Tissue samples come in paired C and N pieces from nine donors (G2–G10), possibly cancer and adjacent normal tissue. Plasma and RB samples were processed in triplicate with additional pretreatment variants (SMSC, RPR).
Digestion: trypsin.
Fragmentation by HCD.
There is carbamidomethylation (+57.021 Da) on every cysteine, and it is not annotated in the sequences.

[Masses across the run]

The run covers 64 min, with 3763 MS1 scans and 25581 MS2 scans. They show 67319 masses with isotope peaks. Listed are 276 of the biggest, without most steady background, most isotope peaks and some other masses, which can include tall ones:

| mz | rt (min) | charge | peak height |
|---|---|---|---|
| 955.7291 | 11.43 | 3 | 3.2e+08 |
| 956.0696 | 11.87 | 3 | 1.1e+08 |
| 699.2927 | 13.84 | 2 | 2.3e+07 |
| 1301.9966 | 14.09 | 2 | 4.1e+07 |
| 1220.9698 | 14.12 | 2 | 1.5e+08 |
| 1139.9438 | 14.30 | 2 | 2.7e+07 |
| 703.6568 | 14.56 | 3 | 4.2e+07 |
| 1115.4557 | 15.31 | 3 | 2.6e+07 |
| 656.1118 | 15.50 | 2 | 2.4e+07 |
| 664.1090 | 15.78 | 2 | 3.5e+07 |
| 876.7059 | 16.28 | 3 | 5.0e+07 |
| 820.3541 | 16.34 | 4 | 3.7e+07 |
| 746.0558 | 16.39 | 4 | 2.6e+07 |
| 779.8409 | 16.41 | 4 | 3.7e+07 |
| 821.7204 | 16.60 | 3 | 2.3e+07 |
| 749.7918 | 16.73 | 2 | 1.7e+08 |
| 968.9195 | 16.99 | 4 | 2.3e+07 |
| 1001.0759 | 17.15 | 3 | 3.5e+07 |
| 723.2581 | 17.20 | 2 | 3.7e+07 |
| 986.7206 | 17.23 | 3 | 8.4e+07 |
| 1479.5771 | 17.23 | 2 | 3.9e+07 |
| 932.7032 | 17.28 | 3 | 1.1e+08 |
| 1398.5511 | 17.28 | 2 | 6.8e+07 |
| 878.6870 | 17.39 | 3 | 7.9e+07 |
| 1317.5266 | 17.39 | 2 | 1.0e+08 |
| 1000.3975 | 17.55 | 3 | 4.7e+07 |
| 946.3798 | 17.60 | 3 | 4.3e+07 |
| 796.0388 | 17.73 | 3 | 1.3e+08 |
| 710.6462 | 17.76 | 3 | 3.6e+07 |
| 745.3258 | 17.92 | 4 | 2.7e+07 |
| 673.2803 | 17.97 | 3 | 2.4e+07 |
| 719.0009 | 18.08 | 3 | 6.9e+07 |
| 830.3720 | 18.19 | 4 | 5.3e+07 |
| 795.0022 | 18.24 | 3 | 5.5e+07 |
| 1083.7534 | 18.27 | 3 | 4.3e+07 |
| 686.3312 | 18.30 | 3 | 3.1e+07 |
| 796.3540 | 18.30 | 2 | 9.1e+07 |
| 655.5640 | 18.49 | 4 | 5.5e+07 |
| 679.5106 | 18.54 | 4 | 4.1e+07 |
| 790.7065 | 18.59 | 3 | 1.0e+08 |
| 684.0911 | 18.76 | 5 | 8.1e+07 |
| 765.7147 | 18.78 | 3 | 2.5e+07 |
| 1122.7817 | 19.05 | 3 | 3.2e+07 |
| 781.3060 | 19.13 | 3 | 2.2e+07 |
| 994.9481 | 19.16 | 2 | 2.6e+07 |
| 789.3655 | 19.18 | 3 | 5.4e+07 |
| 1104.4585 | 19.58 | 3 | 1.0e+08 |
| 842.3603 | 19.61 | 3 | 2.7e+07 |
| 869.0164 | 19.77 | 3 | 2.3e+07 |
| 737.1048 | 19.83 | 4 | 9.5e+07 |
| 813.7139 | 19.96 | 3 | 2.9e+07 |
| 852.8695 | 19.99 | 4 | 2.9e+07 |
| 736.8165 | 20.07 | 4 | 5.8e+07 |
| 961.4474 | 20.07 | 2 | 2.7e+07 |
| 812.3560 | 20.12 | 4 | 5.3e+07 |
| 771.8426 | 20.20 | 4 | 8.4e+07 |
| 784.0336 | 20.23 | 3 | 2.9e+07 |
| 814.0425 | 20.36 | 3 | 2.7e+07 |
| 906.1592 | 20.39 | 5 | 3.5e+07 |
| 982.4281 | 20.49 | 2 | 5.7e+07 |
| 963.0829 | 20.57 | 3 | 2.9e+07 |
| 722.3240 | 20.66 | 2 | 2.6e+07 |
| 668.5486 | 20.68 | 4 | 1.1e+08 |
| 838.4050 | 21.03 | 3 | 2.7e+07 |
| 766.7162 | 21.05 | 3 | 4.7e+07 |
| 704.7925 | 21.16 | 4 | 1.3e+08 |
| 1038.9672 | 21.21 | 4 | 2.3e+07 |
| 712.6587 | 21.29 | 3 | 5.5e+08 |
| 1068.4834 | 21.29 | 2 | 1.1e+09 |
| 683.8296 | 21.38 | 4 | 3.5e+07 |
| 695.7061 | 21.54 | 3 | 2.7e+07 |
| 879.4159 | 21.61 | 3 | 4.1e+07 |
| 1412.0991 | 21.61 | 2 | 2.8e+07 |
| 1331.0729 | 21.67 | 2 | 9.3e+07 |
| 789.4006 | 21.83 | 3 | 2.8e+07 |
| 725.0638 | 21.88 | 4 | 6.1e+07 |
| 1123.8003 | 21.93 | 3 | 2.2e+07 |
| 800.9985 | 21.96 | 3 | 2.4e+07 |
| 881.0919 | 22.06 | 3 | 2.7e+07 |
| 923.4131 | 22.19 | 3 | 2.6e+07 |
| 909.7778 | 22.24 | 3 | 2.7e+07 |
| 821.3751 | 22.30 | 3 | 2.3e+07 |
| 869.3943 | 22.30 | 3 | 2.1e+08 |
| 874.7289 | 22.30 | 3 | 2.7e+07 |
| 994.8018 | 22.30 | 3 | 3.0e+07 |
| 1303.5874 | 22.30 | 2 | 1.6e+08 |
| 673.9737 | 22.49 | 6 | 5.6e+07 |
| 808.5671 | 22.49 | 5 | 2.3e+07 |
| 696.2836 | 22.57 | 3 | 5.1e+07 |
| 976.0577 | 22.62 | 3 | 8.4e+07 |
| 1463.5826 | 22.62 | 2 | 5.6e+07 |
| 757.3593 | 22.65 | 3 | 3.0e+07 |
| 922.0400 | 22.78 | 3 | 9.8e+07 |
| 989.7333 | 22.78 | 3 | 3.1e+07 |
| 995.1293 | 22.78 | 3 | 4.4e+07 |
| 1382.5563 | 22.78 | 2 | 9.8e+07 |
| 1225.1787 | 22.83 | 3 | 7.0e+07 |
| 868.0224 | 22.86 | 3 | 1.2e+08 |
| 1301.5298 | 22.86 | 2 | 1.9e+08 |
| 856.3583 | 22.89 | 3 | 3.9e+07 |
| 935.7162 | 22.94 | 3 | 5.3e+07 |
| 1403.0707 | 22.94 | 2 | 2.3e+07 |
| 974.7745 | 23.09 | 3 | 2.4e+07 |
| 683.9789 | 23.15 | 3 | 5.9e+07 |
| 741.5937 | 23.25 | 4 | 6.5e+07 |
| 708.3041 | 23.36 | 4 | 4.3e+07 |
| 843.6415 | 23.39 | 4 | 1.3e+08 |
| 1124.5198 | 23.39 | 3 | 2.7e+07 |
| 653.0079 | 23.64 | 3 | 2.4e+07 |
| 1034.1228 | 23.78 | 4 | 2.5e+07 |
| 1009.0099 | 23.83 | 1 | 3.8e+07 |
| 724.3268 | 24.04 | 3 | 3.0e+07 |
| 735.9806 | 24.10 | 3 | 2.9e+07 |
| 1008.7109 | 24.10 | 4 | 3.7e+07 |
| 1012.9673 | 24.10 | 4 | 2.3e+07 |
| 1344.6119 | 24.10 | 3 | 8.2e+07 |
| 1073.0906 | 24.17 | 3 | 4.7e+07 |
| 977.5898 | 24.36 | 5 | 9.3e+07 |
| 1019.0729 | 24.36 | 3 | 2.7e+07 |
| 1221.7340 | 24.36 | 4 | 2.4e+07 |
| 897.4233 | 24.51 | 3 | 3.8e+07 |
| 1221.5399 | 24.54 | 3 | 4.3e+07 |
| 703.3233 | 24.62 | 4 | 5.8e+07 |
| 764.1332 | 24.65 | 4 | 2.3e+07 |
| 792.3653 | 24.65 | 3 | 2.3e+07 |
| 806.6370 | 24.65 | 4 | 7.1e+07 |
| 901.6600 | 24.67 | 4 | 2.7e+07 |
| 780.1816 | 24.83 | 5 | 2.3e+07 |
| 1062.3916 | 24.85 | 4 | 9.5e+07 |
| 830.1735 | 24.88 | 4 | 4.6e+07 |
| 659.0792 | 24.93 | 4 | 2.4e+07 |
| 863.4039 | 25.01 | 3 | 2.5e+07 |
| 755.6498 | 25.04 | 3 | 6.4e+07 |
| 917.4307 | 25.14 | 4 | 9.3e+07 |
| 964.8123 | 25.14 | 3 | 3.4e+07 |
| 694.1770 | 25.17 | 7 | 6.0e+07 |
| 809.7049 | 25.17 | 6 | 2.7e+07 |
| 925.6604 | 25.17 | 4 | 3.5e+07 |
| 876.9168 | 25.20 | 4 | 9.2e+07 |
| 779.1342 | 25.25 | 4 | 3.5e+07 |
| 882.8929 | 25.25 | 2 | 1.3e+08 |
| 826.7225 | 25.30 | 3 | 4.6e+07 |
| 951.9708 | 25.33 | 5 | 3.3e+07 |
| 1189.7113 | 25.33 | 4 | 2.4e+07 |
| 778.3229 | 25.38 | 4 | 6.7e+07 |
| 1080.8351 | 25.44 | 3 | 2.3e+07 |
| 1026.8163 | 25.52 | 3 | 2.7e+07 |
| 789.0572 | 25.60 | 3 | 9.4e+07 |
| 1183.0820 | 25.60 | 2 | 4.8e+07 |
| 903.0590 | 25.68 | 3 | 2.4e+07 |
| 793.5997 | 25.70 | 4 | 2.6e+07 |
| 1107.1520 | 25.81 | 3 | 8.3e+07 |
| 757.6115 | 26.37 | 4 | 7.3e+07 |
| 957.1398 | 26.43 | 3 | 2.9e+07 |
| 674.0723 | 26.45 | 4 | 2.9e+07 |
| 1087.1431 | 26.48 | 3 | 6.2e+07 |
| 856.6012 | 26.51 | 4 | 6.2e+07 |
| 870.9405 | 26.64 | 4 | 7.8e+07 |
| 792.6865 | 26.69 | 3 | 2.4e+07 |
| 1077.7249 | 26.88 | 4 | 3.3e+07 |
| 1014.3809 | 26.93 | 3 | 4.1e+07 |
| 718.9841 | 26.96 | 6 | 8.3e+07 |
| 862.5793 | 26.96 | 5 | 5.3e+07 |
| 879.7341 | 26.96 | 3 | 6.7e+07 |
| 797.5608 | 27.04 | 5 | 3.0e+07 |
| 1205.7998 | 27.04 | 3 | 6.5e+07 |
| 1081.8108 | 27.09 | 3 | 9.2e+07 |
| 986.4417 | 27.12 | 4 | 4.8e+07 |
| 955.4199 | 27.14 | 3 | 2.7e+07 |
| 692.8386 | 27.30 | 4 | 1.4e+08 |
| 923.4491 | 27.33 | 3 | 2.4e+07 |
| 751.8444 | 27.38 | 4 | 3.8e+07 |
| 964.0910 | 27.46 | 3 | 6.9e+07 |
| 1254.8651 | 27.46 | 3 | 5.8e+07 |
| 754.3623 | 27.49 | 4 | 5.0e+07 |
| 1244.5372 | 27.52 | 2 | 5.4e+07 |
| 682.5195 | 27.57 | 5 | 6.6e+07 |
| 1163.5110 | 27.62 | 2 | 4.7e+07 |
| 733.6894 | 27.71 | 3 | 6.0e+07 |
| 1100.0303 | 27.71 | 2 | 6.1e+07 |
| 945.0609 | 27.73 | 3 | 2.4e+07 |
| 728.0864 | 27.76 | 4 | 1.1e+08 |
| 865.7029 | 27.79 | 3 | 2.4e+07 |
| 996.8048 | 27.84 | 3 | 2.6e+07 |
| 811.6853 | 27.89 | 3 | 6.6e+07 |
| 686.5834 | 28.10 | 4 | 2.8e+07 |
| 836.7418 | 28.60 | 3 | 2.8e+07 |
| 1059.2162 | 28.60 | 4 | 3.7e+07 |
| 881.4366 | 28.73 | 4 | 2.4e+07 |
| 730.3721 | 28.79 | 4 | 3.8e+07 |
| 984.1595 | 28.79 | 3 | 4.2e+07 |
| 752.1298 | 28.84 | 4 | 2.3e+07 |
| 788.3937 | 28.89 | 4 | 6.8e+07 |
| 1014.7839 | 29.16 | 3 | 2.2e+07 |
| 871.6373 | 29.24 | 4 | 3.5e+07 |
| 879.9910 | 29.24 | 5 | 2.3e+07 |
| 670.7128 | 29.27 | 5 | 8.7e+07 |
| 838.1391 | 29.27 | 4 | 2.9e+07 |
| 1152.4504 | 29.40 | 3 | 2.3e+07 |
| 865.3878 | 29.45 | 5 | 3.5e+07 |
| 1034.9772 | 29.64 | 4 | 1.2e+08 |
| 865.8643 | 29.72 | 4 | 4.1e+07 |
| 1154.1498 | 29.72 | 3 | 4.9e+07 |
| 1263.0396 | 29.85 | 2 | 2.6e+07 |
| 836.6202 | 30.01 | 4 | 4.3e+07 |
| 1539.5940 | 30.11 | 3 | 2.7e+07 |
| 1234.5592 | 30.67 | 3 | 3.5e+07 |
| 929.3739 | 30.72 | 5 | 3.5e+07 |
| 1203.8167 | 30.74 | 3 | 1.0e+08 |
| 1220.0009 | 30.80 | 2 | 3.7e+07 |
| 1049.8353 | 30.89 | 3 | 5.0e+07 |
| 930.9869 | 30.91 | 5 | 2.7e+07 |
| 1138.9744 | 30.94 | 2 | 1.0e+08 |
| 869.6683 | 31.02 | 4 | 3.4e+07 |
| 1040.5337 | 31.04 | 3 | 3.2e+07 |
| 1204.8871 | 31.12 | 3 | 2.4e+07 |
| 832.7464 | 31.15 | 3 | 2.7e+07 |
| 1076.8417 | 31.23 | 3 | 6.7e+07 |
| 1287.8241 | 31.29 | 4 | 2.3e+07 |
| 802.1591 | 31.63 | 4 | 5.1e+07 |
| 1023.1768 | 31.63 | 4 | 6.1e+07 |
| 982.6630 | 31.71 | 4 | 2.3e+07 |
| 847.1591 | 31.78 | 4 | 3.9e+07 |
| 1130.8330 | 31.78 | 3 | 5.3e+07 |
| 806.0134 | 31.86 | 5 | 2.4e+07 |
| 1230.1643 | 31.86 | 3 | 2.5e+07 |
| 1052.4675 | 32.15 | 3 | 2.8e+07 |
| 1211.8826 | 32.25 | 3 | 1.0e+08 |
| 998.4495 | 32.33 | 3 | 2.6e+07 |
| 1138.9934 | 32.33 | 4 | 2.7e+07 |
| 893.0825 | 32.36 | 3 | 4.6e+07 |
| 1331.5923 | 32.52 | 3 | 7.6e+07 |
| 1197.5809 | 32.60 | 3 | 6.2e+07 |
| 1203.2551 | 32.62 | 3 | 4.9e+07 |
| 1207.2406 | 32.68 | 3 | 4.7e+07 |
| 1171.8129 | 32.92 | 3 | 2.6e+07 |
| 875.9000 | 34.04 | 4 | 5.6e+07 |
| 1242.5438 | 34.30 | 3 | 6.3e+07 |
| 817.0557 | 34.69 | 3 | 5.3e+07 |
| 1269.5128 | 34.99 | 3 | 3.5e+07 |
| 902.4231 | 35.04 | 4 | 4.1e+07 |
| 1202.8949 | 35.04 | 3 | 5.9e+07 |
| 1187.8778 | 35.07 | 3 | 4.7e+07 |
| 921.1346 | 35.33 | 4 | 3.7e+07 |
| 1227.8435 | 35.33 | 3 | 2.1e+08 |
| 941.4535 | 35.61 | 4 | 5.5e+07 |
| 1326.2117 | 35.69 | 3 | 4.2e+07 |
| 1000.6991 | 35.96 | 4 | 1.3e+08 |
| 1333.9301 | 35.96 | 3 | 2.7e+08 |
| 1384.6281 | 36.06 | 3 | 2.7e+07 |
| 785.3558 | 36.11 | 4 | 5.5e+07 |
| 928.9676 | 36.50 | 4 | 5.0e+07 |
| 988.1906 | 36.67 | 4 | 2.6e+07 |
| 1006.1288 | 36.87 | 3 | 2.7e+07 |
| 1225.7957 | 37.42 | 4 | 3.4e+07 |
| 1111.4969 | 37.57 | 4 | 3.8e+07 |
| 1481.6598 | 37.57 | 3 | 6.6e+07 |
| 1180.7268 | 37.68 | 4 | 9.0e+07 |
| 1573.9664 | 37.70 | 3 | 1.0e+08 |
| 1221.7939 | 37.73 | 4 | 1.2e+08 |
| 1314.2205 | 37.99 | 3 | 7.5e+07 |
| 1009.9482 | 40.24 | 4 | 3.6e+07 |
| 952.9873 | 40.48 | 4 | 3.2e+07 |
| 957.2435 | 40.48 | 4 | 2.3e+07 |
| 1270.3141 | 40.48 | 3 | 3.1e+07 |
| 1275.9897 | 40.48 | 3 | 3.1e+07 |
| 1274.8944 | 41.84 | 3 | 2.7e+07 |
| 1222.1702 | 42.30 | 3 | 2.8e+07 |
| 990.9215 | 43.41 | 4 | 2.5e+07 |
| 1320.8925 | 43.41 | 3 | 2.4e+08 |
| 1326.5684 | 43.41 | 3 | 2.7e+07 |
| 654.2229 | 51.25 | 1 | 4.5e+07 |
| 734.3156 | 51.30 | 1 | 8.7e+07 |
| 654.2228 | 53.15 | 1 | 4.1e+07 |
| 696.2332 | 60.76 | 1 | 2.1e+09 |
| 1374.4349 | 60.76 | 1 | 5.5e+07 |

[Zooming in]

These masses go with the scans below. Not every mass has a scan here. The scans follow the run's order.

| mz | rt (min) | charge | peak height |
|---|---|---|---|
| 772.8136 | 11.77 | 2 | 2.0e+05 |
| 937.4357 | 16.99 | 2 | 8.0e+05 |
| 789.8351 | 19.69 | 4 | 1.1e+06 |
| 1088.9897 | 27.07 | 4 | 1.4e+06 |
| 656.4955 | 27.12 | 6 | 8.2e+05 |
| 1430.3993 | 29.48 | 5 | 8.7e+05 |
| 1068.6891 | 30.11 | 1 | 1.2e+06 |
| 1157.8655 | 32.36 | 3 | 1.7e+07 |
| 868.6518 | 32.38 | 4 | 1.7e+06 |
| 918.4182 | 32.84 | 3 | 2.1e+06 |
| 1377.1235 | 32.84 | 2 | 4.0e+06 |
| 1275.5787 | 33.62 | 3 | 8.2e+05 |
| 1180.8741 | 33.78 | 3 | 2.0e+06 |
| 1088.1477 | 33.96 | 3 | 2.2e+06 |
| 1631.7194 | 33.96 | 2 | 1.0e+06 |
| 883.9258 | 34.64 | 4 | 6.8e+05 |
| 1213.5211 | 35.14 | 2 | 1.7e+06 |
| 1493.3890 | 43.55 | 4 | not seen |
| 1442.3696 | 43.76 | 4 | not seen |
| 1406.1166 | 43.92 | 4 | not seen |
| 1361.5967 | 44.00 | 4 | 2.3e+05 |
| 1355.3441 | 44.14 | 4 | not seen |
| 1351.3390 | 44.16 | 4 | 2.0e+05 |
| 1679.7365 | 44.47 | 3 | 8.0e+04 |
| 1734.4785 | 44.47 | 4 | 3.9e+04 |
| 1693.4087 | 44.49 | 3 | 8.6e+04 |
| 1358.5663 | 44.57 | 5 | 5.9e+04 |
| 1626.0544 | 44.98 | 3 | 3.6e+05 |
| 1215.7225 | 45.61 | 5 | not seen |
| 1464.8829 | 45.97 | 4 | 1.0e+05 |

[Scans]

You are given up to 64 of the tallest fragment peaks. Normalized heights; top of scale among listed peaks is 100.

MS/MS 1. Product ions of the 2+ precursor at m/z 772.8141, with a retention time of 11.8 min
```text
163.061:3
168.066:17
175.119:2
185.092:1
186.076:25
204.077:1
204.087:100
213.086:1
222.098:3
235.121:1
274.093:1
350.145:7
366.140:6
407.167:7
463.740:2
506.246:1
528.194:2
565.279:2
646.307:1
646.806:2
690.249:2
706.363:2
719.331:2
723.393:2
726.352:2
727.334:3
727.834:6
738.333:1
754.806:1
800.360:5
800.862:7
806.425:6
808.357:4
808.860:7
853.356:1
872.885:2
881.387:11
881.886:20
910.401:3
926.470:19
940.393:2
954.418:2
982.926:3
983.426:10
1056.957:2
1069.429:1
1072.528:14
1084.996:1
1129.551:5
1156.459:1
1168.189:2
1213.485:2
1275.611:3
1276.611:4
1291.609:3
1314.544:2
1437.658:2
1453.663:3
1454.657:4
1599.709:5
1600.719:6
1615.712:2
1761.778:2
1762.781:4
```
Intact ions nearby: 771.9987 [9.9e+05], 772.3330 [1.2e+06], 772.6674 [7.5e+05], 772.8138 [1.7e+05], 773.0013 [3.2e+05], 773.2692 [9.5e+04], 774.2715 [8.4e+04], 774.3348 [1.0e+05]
Ranked matches:
1) ETTGSESDGGDSSSTK	high
Interpreted peaks: {"738.333": "y8", "853.356": "y9", "940.393": "y10", "1069.429": "y11", "1156.459": "y12", "1213.485": "y13", "1314.544": "y14", "213.086": "b2-H2O"}

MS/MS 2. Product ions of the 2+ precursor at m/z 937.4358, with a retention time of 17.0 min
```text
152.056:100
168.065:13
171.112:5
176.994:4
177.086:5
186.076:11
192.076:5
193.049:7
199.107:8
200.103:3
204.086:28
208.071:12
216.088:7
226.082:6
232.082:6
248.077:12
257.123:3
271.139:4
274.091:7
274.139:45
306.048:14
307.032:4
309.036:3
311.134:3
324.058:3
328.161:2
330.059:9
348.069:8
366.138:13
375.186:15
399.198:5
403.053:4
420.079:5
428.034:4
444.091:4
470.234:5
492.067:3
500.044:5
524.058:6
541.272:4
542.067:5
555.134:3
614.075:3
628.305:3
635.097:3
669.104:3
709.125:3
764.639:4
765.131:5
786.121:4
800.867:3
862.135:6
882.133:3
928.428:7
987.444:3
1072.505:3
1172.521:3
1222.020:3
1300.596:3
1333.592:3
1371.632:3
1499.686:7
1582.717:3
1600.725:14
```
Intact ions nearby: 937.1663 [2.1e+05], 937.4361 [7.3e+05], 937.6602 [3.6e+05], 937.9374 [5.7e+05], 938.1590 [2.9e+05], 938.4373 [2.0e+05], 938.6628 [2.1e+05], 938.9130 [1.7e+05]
Ranked matches:
1) AAQQAASSSGQGQQAQTPTG	very high
Interpreted peaks: {"177.086": "y2", "274.139": "y3", "375.186": "y4", "1072.505": "y11", "1333.592": "y14", "271.139": "b3", "399.198": "b4", "470.234": "b5", "541.272": "b6", "628.305": "b7", "987.444": "b11", "1172.521": "b13", "1300.596": "b14", "1371.632": "b15", "1499.686": "b16", "1600.725": "b17", "1582.717": "b17-H2O", "928.428": "precursor-H2O++", "328.161": "int(AQQ)"}

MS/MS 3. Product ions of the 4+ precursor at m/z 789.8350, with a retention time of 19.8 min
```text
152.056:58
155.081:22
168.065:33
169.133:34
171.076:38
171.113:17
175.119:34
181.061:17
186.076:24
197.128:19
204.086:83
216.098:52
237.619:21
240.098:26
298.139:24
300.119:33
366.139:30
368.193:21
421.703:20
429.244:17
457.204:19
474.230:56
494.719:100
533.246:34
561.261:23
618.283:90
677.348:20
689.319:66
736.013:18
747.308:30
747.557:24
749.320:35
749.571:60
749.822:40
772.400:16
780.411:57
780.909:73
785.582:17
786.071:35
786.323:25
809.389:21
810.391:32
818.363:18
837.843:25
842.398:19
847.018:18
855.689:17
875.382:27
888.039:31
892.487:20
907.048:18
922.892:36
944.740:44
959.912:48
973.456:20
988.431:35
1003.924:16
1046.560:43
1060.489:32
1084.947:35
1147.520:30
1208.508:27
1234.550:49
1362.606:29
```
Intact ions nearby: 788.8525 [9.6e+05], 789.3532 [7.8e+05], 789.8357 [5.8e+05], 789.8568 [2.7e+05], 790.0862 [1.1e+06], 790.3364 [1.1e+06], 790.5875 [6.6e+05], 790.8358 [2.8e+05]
Ranked matches: not identified

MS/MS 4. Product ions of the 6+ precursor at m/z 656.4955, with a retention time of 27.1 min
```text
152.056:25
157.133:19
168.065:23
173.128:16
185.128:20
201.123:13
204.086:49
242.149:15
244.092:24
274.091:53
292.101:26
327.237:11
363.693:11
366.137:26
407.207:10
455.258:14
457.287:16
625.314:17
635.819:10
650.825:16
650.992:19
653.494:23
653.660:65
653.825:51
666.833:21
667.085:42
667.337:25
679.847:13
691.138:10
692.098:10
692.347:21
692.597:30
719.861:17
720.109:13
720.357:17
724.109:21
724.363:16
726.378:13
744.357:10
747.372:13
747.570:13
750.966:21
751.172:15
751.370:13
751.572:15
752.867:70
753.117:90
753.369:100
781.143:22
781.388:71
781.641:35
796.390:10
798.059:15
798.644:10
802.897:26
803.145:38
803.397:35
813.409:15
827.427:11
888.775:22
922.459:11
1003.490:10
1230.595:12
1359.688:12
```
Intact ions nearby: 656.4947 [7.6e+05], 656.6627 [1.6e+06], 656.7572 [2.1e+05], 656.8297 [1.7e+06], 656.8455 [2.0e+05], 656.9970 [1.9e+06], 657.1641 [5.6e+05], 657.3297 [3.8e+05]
Ranked matches:
1) LAGIENQSLDQTPQSHSSEQIQAIKEEEEEKGKPR	high
Interpreted peaks: {"457.287": "y4", "1230.595": "y10", "679.847": "y11++", "888.775": "y23+++", "922.459": "y24+++", "1003.490": "y26+++", "185.128": "b2", "242.149": "b3", "726.378": "b7", "813.409": "b8", "827.427": "y14-NH3++", "796.390": "b8-NH3", "157.133": "a2", "653.494": "precursor-H2O^6", "653.660": "precursor-NH3^6", "653.825": "precursor-NH3^6 13C"}

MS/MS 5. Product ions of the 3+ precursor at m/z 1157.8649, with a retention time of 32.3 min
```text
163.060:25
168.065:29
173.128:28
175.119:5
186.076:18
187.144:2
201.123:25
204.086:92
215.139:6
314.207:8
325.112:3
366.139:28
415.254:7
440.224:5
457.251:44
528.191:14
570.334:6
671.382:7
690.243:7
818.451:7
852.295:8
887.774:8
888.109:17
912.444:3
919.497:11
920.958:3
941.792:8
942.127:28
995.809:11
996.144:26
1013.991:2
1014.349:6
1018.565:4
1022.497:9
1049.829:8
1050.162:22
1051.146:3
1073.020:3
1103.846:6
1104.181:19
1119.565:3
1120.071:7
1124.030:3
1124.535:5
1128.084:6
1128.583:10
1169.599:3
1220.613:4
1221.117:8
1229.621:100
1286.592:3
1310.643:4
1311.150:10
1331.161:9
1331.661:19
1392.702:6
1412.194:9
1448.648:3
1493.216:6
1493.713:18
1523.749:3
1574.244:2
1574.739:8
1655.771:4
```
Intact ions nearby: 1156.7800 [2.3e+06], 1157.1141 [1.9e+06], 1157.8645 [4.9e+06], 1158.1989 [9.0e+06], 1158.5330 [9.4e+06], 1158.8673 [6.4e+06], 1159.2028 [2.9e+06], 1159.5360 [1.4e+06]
Ranked matches:
1) TVLTPATNHMGN[Glycan:HexNAc2Hex5]VTFTIPANR	high
Interpreted peaks: {"175.119": "y1", "457.251": "y4", "570.334": "y5", "671.382": "y6", "818.451": "y7", "919.497": "y8", "1018.565": "y9", "920.958": "y17++", "201.123": "b2", "314.207": "b3", "415.254": "b4", "440.224": "y4-NH3", "912.444": "y17-NH3++", "173.128": "a2", "168.065": "ox HexNAc-2H2O", "186.076": "ox HexNAc-H2O", "204.086": "ox HexNAc", "366.139": "ox HexHexNAc", "528.191": "ox Hex2HexNAc", "887.774": "Y2+++", "941.792": "Y3+++", "995.809": "Y4+++", "1049.829": "Y5+++", "1128.084": "Y0++", "1229.621": "Y1++", "1331.161": "Y2++", "1412.194": "Y3++", "1493.216": "Y4++", "1574.244": "Y5++", "187.144": "int(LT-CO)", "215.139": "int(LT)", "888.109": "Y2+++ 13C", "996.144": "Y4+++ 13C", "1050.162": "Y5+++ 13C", "1128.583": "Y0++ 13C", "1331.661": "Y2++ 13C", "1493.713": "Y4++ 13C", "1574.739": "Y5++ 13C"}

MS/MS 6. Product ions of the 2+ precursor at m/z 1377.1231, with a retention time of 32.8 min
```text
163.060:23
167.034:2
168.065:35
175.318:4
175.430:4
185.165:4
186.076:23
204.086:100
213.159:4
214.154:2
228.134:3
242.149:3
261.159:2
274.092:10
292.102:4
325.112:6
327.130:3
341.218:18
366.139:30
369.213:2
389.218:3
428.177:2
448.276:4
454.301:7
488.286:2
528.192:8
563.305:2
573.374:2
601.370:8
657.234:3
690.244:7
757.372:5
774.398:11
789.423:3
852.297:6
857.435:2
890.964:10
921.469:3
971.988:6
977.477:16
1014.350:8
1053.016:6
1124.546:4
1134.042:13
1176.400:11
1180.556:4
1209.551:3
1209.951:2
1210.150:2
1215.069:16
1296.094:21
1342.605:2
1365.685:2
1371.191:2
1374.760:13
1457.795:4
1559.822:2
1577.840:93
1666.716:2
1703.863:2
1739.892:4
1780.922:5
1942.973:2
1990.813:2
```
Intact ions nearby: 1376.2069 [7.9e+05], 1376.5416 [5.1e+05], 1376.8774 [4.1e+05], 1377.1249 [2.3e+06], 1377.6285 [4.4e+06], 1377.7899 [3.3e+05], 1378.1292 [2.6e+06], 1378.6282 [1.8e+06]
Ranked matches:
1) LVQLFPNDTSLK carrying about 1378 Da of N-glycan of unsettled composition	high
Interpreted peaks: {"448.276": "y4", "563.305": "y5", "774.398": "y7", "921.469": "y8", "213.159": "b2", "341.218": "b3", "454.301": "b4", "601.370": "b5", "757.372": "y7-NH3", "185.165": "a2", "573.374": "a5", "168.065": "ox HexNAc-2H2O", "186.076": "ox HexNAc-H2O", "204.086": "ox HexNAc", "366.139": "ox HexHexNAc", "528.192": "ox Hex2HexNAc", "789.423": "Y1++", "890.964": "Y2++", "971.988": "Y3++", "1053.016": "Y4++", "1134.042": "Y5++", "1374.760": "Y0", "1577.840": "Y1", "1780.922": "Y2", "1942.973": "Y3", "214.154": "int(QL-CO)", "228.134": "int(VQ)", "242.149": "int(QL)", "261.159": "int(LF)", "327.130": "int(PND)", "389.218": "int(QLF)", "428.177": "int(PNDT)", "488.286": "int(VQLF)"}

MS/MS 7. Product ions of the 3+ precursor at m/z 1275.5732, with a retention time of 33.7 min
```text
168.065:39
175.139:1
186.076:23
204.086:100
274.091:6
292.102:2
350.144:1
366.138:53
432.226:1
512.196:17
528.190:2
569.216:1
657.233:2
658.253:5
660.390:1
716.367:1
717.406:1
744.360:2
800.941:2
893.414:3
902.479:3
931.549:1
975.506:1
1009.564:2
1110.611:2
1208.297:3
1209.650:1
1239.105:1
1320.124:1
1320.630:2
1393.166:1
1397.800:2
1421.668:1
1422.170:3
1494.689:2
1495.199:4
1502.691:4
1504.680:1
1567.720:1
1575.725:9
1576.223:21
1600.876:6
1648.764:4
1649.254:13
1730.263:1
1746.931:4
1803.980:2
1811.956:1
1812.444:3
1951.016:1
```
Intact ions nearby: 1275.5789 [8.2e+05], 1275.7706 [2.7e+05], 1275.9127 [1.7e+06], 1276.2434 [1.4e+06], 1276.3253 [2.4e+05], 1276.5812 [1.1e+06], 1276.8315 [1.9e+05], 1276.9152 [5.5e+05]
Ranked matches: not identified

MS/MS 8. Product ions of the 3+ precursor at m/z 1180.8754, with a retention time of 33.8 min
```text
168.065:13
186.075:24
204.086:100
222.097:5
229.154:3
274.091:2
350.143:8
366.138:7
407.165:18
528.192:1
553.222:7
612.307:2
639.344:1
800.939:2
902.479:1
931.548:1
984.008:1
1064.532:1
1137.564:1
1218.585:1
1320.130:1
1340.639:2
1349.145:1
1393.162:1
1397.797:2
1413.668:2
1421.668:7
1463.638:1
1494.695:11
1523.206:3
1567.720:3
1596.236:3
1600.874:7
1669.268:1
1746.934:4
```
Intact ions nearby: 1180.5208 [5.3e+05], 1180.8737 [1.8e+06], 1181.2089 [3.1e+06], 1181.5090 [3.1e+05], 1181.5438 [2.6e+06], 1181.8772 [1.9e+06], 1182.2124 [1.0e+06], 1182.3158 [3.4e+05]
Ranked matches: no peptide assigned

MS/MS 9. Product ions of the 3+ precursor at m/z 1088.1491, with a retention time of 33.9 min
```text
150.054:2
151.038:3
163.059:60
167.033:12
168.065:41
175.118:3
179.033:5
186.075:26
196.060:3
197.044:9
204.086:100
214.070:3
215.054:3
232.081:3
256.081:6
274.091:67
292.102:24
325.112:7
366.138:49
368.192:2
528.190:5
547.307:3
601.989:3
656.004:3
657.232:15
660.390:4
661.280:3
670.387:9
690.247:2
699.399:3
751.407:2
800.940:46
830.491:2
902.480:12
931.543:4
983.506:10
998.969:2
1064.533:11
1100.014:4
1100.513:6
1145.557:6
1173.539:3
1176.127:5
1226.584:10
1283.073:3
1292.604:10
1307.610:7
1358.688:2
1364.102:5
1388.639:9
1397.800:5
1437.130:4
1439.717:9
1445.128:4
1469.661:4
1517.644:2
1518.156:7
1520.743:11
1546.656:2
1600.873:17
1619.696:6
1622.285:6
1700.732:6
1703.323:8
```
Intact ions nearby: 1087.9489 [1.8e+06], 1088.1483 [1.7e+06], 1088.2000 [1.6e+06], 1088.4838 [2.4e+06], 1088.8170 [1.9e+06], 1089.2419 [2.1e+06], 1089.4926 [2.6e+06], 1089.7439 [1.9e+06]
Ranked matches:
1) VPGNVTAVLGETLK with an N-glycan of about 1865 Da, composition not settled	high
Interpreted peaks: {"547.307": "y5", "660.390": "y6", "830.491": "y8", "931.543": "y9", "368.192": "b4", "168.065": "ox HexNAc-2H2O", "186.075": "ox HexNAc-H2O", "204.086": "ox HexNAc", "366.138": "ox HexHexNAc", "528.190": "ox Hex2HexNAc", "601.989": "Y2+++", "656.004": "Y3+++", "699.399": "Y0++", "800.940": "Y1++", "902.480": "Y2++", "983.506": "Y3++", "1064.533": "Y4++", "1145.557": "Y5++", "1397.800": "Y0", "1600.873": "Y1"}

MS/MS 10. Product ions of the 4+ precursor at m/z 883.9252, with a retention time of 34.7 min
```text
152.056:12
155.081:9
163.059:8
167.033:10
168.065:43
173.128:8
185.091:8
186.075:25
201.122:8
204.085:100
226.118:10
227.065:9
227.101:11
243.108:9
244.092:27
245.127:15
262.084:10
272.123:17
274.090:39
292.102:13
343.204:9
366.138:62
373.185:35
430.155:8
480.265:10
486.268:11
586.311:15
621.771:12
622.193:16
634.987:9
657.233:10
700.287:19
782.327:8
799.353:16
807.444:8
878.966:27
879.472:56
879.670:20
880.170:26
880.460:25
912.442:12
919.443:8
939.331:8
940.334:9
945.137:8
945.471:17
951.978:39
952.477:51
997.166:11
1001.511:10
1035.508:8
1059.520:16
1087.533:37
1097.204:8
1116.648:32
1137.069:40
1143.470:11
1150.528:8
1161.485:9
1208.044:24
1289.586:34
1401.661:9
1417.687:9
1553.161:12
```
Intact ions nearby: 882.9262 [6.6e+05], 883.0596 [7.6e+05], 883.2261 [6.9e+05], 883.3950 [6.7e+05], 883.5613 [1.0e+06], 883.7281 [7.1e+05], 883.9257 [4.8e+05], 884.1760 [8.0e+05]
Ranked matches:
1) DQGENGVVTCTVVGDVPFQLKPASDTEGDQNKK	high
Interpreted peaks: {"919.443": "y8", "1289.586": "y12", "1417.687": "y13", "951.978": "y17++", "634.987": "y17+++", "1001.511": "y18++", "1087.533": "y20++", "1137.069": "y21++", "945.137": "y26+++", "997.166": "y28+++", "1097.204": "y31+++", "244.092": "b2", "430.155": "b4", "700.287": "b7", "799.353": "b8", "1161.485": "b11", "227.065": "b2-NH3", "782.327": "b8-NH3", "1143.470": "b11-H2O", "879.670": "precursor-NH3++++", "272.123": "int(VGD)", "373.185": "int(PFQ)", "486.268": "int(PFQL)", "945.471": "y26+++ 13C", "952.477": "y17++ 13C"}

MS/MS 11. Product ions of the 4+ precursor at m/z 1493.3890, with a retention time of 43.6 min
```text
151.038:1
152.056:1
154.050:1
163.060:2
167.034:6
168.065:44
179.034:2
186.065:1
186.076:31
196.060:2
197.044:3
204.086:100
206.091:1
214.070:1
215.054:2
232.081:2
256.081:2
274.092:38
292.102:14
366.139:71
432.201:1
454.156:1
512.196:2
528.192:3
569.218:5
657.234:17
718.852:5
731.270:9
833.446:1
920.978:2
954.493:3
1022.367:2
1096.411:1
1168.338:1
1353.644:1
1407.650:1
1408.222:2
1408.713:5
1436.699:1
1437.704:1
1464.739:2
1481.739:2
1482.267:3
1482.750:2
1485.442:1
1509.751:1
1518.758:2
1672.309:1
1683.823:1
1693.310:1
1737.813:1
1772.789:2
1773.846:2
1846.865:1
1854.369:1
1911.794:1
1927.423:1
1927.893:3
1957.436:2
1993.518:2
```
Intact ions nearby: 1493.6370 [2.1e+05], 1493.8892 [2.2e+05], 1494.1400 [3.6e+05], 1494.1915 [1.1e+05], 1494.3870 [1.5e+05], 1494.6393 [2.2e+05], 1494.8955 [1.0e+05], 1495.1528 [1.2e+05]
Ranked matches: not identified

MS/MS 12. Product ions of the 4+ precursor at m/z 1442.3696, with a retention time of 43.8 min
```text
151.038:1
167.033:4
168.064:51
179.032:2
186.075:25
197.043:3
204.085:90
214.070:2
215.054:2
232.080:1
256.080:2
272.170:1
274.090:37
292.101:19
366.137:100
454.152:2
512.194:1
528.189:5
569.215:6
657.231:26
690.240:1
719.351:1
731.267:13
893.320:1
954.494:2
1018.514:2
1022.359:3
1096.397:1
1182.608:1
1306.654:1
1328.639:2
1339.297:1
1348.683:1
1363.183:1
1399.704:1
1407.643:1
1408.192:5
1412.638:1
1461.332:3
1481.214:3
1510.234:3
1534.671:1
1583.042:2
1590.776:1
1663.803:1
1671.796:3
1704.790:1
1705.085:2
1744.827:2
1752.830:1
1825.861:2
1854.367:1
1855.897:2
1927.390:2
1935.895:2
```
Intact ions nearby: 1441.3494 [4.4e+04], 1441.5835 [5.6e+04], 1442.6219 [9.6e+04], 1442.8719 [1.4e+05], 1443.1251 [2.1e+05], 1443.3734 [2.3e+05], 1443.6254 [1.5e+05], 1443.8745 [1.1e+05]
Ranked matches: no reliable match

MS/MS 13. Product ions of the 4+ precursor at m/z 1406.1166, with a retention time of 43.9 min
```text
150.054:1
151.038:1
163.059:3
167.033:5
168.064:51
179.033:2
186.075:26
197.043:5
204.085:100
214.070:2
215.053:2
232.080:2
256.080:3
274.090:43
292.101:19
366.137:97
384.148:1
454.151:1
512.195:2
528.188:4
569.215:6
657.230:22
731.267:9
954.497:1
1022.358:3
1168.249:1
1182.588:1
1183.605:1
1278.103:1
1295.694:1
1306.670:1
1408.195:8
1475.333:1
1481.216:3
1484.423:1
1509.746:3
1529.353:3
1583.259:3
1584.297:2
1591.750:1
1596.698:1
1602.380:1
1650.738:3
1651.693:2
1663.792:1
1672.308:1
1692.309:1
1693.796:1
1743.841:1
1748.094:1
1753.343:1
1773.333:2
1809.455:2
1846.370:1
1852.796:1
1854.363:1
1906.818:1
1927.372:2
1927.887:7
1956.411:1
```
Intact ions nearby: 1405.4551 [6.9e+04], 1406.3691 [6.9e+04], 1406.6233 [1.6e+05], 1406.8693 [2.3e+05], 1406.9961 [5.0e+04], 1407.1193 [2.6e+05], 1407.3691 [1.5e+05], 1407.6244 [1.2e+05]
Ranked matches: unassigned

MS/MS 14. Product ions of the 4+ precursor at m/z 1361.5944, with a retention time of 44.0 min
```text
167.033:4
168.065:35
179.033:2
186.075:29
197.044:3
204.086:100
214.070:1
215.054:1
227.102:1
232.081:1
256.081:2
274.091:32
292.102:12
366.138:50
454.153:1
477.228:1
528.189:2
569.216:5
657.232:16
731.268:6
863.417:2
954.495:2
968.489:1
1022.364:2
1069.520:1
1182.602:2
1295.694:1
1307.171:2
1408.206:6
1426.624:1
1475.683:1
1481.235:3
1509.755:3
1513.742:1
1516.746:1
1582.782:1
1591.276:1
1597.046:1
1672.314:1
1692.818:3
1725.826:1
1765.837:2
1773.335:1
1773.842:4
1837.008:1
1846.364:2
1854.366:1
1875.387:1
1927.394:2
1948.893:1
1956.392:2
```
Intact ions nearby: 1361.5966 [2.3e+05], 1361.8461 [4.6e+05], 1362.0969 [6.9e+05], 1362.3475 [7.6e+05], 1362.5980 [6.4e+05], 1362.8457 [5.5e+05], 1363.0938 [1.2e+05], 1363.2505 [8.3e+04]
Ranked matches:
1) AFEN[Glycan:HexNAc7Hex6Fuc1NeuAc1]VTDLQWLILDHNLLENSK	high
Interpreted peaks: {"477.228": "y4", "954.495": "y8", "1069.520": "y9", "1182.602": "y10", "1295.694": "y11", "168.065": "ox HexNAc-2H2O", "186.075": "ox HexNAc-H2O", "204.086": "ox HexNAc", "274.091": "ox NeuAc-H2O", "292.102": "ox NeuAc", "366.138": "ox HexHexNAc", "528.189": "ox Hex2HexNAc", "657.232": "ox HexHexNAcNeuAc", "1408.206": "Y1++", "1481.235": "Y1+Fuc++", "1509.755": "Y2++", "1582.782": "Y2+Fuc++"}

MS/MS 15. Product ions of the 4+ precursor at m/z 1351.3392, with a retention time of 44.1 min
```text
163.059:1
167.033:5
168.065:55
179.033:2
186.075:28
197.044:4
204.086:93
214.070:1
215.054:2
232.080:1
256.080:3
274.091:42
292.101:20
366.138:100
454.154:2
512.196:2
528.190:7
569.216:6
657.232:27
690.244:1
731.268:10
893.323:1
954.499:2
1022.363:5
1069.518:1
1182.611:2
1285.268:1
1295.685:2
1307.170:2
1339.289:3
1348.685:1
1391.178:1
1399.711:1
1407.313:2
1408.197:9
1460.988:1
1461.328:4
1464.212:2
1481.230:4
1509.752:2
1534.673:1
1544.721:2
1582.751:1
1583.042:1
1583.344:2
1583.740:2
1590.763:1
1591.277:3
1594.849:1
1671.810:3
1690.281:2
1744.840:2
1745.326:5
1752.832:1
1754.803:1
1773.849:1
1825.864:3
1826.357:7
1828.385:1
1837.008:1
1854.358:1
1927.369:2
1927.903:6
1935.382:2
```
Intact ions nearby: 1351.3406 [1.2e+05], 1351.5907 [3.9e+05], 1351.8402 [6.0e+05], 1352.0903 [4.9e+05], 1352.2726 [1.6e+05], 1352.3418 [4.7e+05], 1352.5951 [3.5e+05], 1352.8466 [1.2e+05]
Ranked matches:
1) AFEN[Glycan:HexNAc6Hex7Fuc1NeuAc1]VTDLQWLILDHNLLENSK	high
Interpreted peaks: {"954.499": "y8", "1069.518": "y9", "1182.611": "y10", "1295.685": "y11", "1594.849": "y13", "168.065": "ox HexNAc-2H2O", "186.075": "ox HexNAc-H2O", "204.086": "ox HexNAc", "274.091": "ox NeuAc-H2O", "292.101": "ox NeuAc", "366.138": "ox HexHexNAc", "512.196": "ox HexHexNAcFuc", "528.190": "ox Hex2HexNAc", "657.232": "ox HexHexNAcNeuAc", "1408.197": "Y1++", "1481.230": "Y1+Fuc++", "1509.752": "Y2++", "1582.751": "Y2+Fuc++", "1590.763": "Y3++", "1671.810": "Y4++", "1752.832": "Y5++", "1591.277": "Y3++ 13C"}

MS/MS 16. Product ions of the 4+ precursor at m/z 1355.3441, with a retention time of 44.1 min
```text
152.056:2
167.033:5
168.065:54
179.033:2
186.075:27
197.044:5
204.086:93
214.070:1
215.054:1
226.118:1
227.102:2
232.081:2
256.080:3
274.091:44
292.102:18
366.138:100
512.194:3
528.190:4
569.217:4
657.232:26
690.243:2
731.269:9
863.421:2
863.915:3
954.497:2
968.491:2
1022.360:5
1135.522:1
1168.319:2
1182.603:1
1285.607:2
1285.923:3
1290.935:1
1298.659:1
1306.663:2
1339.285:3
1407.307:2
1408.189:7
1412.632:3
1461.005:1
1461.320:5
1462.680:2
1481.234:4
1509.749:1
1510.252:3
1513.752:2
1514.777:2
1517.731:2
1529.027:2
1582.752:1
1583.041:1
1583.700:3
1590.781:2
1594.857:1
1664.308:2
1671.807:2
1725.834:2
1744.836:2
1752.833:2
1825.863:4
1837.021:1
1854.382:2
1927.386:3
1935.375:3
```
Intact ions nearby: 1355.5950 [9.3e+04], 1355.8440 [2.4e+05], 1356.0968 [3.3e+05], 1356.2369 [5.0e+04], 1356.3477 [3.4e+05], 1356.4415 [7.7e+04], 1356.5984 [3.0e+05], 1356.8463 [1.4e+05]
Ranked matches: unidentified

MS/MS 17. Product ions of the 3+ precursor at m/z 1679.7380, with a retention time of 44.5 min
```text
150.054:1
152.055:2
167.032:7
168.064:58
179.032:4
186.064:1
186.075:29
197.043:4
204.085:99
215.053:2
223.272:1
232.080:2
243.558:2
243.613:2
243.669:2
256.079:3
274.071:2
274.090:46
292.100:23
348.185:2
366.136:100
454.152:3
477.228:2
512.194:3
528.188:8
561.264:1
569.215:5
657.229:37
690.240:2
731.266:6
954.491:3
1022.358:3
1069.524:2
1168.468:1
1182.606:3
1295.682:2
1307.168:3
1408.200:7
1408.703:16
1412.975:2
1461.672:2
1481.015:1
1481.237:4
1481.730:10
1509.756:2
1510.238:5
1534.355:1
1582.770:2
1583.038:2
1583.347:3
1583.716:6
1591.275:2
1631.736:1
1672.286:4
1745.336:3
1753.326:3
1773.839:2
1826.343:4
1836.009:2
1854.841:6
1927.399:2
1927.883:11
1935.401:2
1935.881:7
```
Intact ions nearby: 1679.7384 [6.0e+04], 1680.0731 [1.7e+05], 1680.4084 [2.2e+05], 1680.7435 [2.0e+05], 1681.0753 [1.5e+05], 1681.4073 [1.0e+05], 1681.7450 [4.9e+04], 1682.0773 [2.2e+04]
Ranked matches:
1) AFEN[Glycan:HexNAc5Hex6Fuc1NeuAc1]VTDLQWLILDHNLLENSK	high
Interpreted peaks: {"348.185": "y3", "477.228": "y4", "954.491": "y8", "1069.524": "y9", "1182.606": "y10", "1295.682": "y11", "1836.009": "y15", "561.264": "b5", "168.064": "ox HexNAc-2H2O", "186.075": "ox HexNAc-H2O", "204.085": "ox HexNAc", "274.090": "ox NeuAc-H2O", "292.100": "ox NeuAc", "366.136": "ox HexHexNAc", "512.194": "ox HexHexNAcFuc", "528.188": "ox Hex2HexNAc", "657.229": "ox HexHexNAcNeuAc", "1408.200": "Y1++", "1481.237": "Y1+Fuc++", "1509.756": "Y2++", "1582.770": "Y2+Fuc++", "1408.703": "Y1++ 13C", "1481.730": "Y1+Fuc++ 13C"}

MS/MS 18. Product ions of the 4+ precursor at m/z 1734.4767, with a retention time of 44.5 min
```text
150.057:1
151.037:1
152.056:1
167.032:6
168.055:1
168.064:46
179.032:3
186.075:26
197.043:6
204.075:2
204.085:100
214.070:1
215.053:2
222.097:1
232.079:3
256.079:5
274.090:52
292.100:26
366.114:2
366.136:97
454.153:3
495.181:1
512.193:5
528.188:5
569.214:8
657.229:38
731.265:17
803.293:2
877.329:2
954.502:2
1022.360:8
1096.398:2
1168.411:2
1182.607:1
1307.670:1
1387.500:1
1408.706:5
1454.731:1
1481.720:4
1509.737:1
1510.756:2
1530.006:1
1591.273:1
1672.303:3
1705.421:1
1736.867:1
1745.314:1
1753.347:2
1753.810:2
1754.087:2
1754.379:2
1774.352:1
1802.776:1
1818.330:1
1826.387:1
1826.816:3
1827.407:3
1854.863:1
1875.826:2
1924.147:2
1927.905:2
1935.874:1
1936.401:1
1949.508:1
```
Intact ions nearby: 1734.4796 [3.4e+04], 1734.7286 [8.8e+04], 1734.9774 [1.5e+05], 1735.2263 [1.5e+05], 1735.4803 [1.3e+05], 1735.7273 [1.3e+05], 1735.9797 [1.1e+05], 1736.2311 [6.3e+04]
Ranked matches: no reliable match

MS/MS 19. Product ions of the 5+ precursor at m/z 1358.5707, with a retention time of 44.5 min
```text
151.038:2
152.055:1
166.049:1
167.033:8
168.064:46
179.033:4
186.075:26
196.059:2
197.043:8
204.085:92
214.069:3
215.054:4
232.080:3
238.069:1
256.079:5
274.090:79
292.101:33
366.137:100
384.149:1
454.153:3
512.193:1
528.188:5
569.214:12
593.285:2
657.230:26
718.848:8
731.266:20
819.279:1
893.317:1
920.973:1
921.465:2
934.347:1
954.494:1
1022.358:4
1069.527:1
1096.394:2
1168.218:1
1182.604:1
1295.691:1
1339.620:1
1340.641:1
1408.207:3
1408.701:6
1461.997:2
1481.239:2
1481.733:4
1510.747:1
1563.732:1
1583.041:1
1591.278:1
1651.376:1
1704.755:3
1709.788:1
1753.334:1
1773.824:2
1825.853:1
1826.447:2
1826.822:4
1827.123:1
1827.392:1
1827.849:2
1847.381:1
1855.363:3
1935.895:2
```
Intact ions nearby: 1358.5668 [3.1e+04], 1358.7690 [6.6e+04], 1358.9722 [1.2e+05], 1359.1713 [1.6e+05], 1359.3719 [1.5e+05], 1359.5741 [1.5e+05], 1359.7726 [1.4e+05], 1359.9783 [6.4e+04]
Ranked matches: none found

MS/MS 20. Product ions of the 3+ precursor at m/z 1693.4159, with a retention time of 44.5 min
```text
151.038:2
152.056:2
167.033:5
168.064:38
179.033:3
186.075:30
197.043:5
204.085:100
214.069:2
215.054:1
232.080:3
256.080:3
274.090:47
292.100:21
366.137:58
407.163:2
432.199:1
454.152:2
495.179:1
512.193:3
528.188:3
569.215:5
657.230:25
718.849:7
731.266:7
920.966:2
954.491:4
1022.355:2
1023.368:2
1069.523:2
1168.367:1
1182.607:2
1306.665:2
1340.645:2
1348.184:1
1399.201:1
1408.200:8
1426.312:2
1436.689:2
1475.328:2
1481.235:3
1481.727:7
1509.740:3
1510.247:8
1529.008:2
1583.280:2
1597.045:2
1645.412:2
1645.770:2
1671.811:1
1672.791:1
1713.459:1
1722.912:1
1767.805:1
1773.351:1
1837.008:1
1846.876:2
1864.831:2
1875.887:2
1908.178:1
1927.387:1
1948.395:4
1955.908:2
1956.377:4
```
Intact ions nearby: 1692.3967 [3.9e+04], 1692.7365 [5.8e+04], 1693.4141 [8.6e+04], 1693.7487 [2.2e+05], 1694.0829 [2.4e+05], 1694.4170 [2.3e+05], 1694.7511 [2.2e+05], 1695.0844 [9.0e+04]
Ranked matches: unidentified

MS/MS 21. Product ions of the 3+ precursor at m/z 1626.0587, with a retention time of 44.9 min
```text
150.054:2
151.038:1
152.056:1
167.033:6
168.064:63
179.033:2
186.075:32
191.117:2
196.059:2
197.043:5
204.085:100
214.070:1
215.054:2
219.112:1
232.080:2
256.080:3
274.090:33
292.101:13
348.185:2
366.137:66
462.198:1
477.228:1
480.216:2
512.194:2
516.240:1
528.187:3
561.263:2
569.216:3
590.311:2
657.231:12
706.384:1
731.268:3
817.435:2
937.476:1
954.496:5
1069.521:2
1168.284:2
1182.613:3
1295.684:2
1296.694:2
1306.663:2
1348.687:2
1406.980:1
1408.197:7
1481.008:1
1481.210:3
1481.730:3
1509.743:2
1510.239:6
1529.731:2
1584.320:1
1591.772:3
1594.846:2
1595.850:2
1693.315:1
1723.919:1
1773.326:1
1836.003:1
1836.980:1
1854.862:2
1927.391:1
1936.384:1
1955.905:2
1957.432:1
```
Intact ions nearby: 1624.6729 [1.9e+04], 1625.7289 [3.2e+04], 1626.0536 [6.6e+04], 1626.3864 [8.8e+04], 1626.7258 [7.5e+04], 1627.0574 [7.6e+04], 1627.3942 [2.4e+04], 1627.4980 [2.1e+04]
Ranked matches:
1) AFEN[Glycan:HexNAc5Hex5Fuc1NeuAc1]VTDLQWLILDHNLLENSK with an M+1 precursor	high
Interpreted peaks: {"348.185": "y3", "477.228": "y4", "590.311": "y5", "817.435": "y7", "954.496": "y8", "1069.521": "y9", "1182.613": "y10", "1295.684": "y11", "1594.846": "y13", "1836.003": "y15", "219.112": "b2", "462.198": "b4", "561.263": "b5", "937.476": "y8-NH3", "191.117": "a2", "168.064": "ox HexNAc-2H2O", "186.075": "ox HexNAc-H2O", "204.085": "ox HexNAc", "274.090": "ox NeuAc-H2O", "292.101": "ox NeuAc", "366.137": "ox HexHexNAc", "512.194": "ox HexHexNAcFuc", "528.187": "ox Hex2HexNAc", "657.231": "ox HexHexNAcNeuAc", "1306.663": "Y0++", "1408.197": "Y1++", "1509.743": "Y2++", "480.216": "int(LDHN)", "1296.694": "y11 13C", "1510.239": "Y2++ 13C", "1595.850": "y13 13C"}

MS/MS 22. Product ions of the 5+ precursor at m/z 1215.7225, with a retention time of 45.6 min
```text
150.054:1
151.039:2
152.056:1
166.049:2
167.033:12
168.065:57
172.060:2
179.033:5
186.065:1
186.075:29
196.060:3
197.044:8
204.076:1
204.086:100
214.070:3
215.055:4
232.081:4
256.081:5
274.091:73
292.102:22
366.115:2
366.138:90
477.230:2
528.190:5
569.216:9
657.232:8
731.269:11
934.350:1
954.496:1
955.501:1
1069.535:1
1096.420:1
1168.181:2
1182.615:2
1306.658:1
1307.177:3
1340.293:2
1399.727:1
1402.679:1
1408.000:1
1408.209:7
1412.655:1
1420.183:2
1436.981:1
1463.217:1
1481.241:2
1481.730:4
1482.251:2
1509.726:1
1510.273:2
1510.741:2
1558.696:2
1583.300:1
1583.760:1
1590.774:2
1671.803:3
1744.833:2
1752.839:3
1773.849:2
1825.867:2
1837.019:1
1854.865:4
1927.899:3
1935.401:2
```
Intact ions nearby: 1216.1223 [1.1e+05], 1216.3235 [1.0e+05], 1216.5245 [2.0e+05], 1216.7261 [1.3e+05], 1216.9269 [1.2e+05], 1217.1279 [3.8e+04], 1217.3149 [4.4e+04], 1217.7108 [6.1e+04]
Ranked matches: none found

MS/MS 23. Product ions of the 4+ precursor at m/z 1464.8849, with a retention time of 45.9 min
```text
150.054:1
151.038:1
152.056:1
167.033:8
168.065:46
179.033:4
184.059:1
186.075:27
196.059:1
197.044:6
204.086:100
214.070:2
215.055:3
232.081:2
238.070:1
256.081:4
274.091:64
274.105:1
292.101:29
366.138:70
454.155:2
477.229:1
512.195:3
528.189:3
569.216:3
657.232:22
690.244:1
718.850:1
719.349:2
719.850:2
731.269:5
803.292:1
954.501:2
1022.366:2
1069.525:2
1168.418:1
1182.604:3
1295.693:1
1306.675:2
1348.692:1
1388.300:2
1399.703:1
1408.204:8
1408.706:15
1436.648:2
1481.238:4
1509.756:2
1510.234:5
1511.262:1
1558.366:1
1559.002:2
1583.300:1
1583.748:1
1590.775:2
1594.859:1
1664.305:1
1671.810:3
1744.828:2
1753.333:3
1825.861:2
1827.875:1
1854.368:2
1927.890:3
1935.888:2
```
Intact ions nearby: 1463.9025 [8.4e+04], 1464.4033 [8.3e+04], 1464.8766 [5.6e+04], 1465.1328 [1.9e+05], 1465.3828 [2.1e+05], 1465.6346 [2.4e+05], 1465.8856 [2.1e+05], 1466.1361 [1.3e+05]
Ranked matches:
1) AFEN[Glycan:HexNAc6Hex8Fuc1NeuAc2]VTDLQWLILDHNLLENSK with an M+1 precursor	high
Interpreted peaks: {"477.229": "y4", "954.501": "y8", "1069.525": "y9", "1182.604": "y10", "1295.693": "y11", "1594.859": "y13", "168.065": "ox HexNAc-2H2O", "186.075": "ox HexNAc-H2O", "204.086": "ox HexNAc", "274.091": "ox NeuAc-H2O", "292.101": "ox NeuAc", "366.138": "ox HexHexNAc", "512.195": "ox HexHexNAcFuc", "528.189": "ox Hex2HexNAc", "657.232": "ox HexHexNAcNeuAc", "1306.675": "Y0++", "1408.204": "Y1++", "1481.238": "Y1+Fuc++", "1509.756": "Y2++", "1590.775": "Y3++", "1671.810": "Y4++", "1408.706": "Y1++ 13C"}

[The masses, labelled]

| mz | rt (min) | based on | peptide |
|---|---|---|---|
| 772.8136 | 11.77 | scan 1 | ETTGSESDGGDSSSTK |
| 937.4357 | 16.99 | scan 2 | AAQQAASSSGQGQQAQTPTG |
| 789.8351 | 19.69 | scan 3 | unlabelled |
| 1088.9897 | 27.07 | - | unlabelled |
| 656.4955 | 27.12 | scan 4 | LAGIENQSLDQTPQSHSSEQIQAIKEEEEEKGKPR |
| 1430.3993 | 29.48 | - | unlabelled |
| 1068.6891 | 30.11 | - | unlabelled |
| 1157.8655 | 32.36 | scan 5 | TVLTPATNHMGN[Glycan:HexNAc2Hex5]VTFTIPANR |
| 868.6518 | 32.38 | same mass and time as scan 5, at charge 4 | TVLTPATNHMGN[Glycan:HexNAc2Hex5]VTFTIPANR |
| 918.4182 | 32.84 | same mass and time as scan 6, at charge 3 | LVQLFPNDTSLK, glycosylated (about 1378 Da of glycan, composition uncertain) |
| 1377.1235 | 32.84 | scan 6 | LVQLFPNDTSLK with an N-glycan of about 1378 Da, composition not settled |
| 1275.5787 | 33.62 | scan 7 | unlabelled |
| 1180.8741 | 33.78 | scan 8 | unlabelled |
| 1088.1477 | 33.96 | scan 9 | VPGNVTAVLGETLK plus an N-glycan near 1865 Da; its composition is open |
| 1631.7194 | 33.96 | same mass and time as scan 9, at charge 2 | VPGNVTAVLGETLK plus an N-glycan near 1865 Da; its composition is open |
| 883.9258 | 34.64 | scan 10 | DQGENGVVTCTVVGDVPFQLKPASDTEGDQNKK |
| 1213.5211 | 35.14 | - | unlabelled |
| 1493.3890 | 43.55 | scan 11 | unlabelled |
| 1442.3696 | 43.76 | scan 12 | unlabelled |
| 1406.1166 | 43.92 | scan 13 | unlabelled |
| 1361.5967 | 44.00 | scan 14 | AFEN[Glycan:HexNAc7Hex6Fuc1NeuAc1]VTDLQWLILDHNLLENSK |
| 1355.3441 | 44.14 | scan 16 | unlabelled |
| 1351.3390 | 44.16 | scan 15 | AFEN[Glycan:HexNAc6Hex7Fuc1NeuAc1]VTDLQWLILDHNLLENSK |
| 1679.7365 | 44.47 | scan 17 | AFEN[Glycan:HexNAc5Hex6Fuc1NeuAc1]VTDLQWLILDHNLLENSK |
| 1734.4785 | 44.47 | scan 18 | unlabelled |
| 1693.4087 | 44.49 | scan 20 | unlabelled |
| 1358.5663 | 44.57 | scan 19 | unlabelled |
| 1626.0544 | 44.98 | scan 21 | AFEN[Glycan:HexNAc5Hex5Fuc1NeuAc1]VTDLQWLILDHNLLENSK with an M+1 precursor |
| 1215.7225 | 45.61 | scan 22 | unlabelled |
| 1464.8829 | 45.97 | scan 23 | AFEN[Glycan:HexNAc6Hex8Fuc1NeuAc2]VTDLQWLILDHNLLENSK with an M+1 precursor |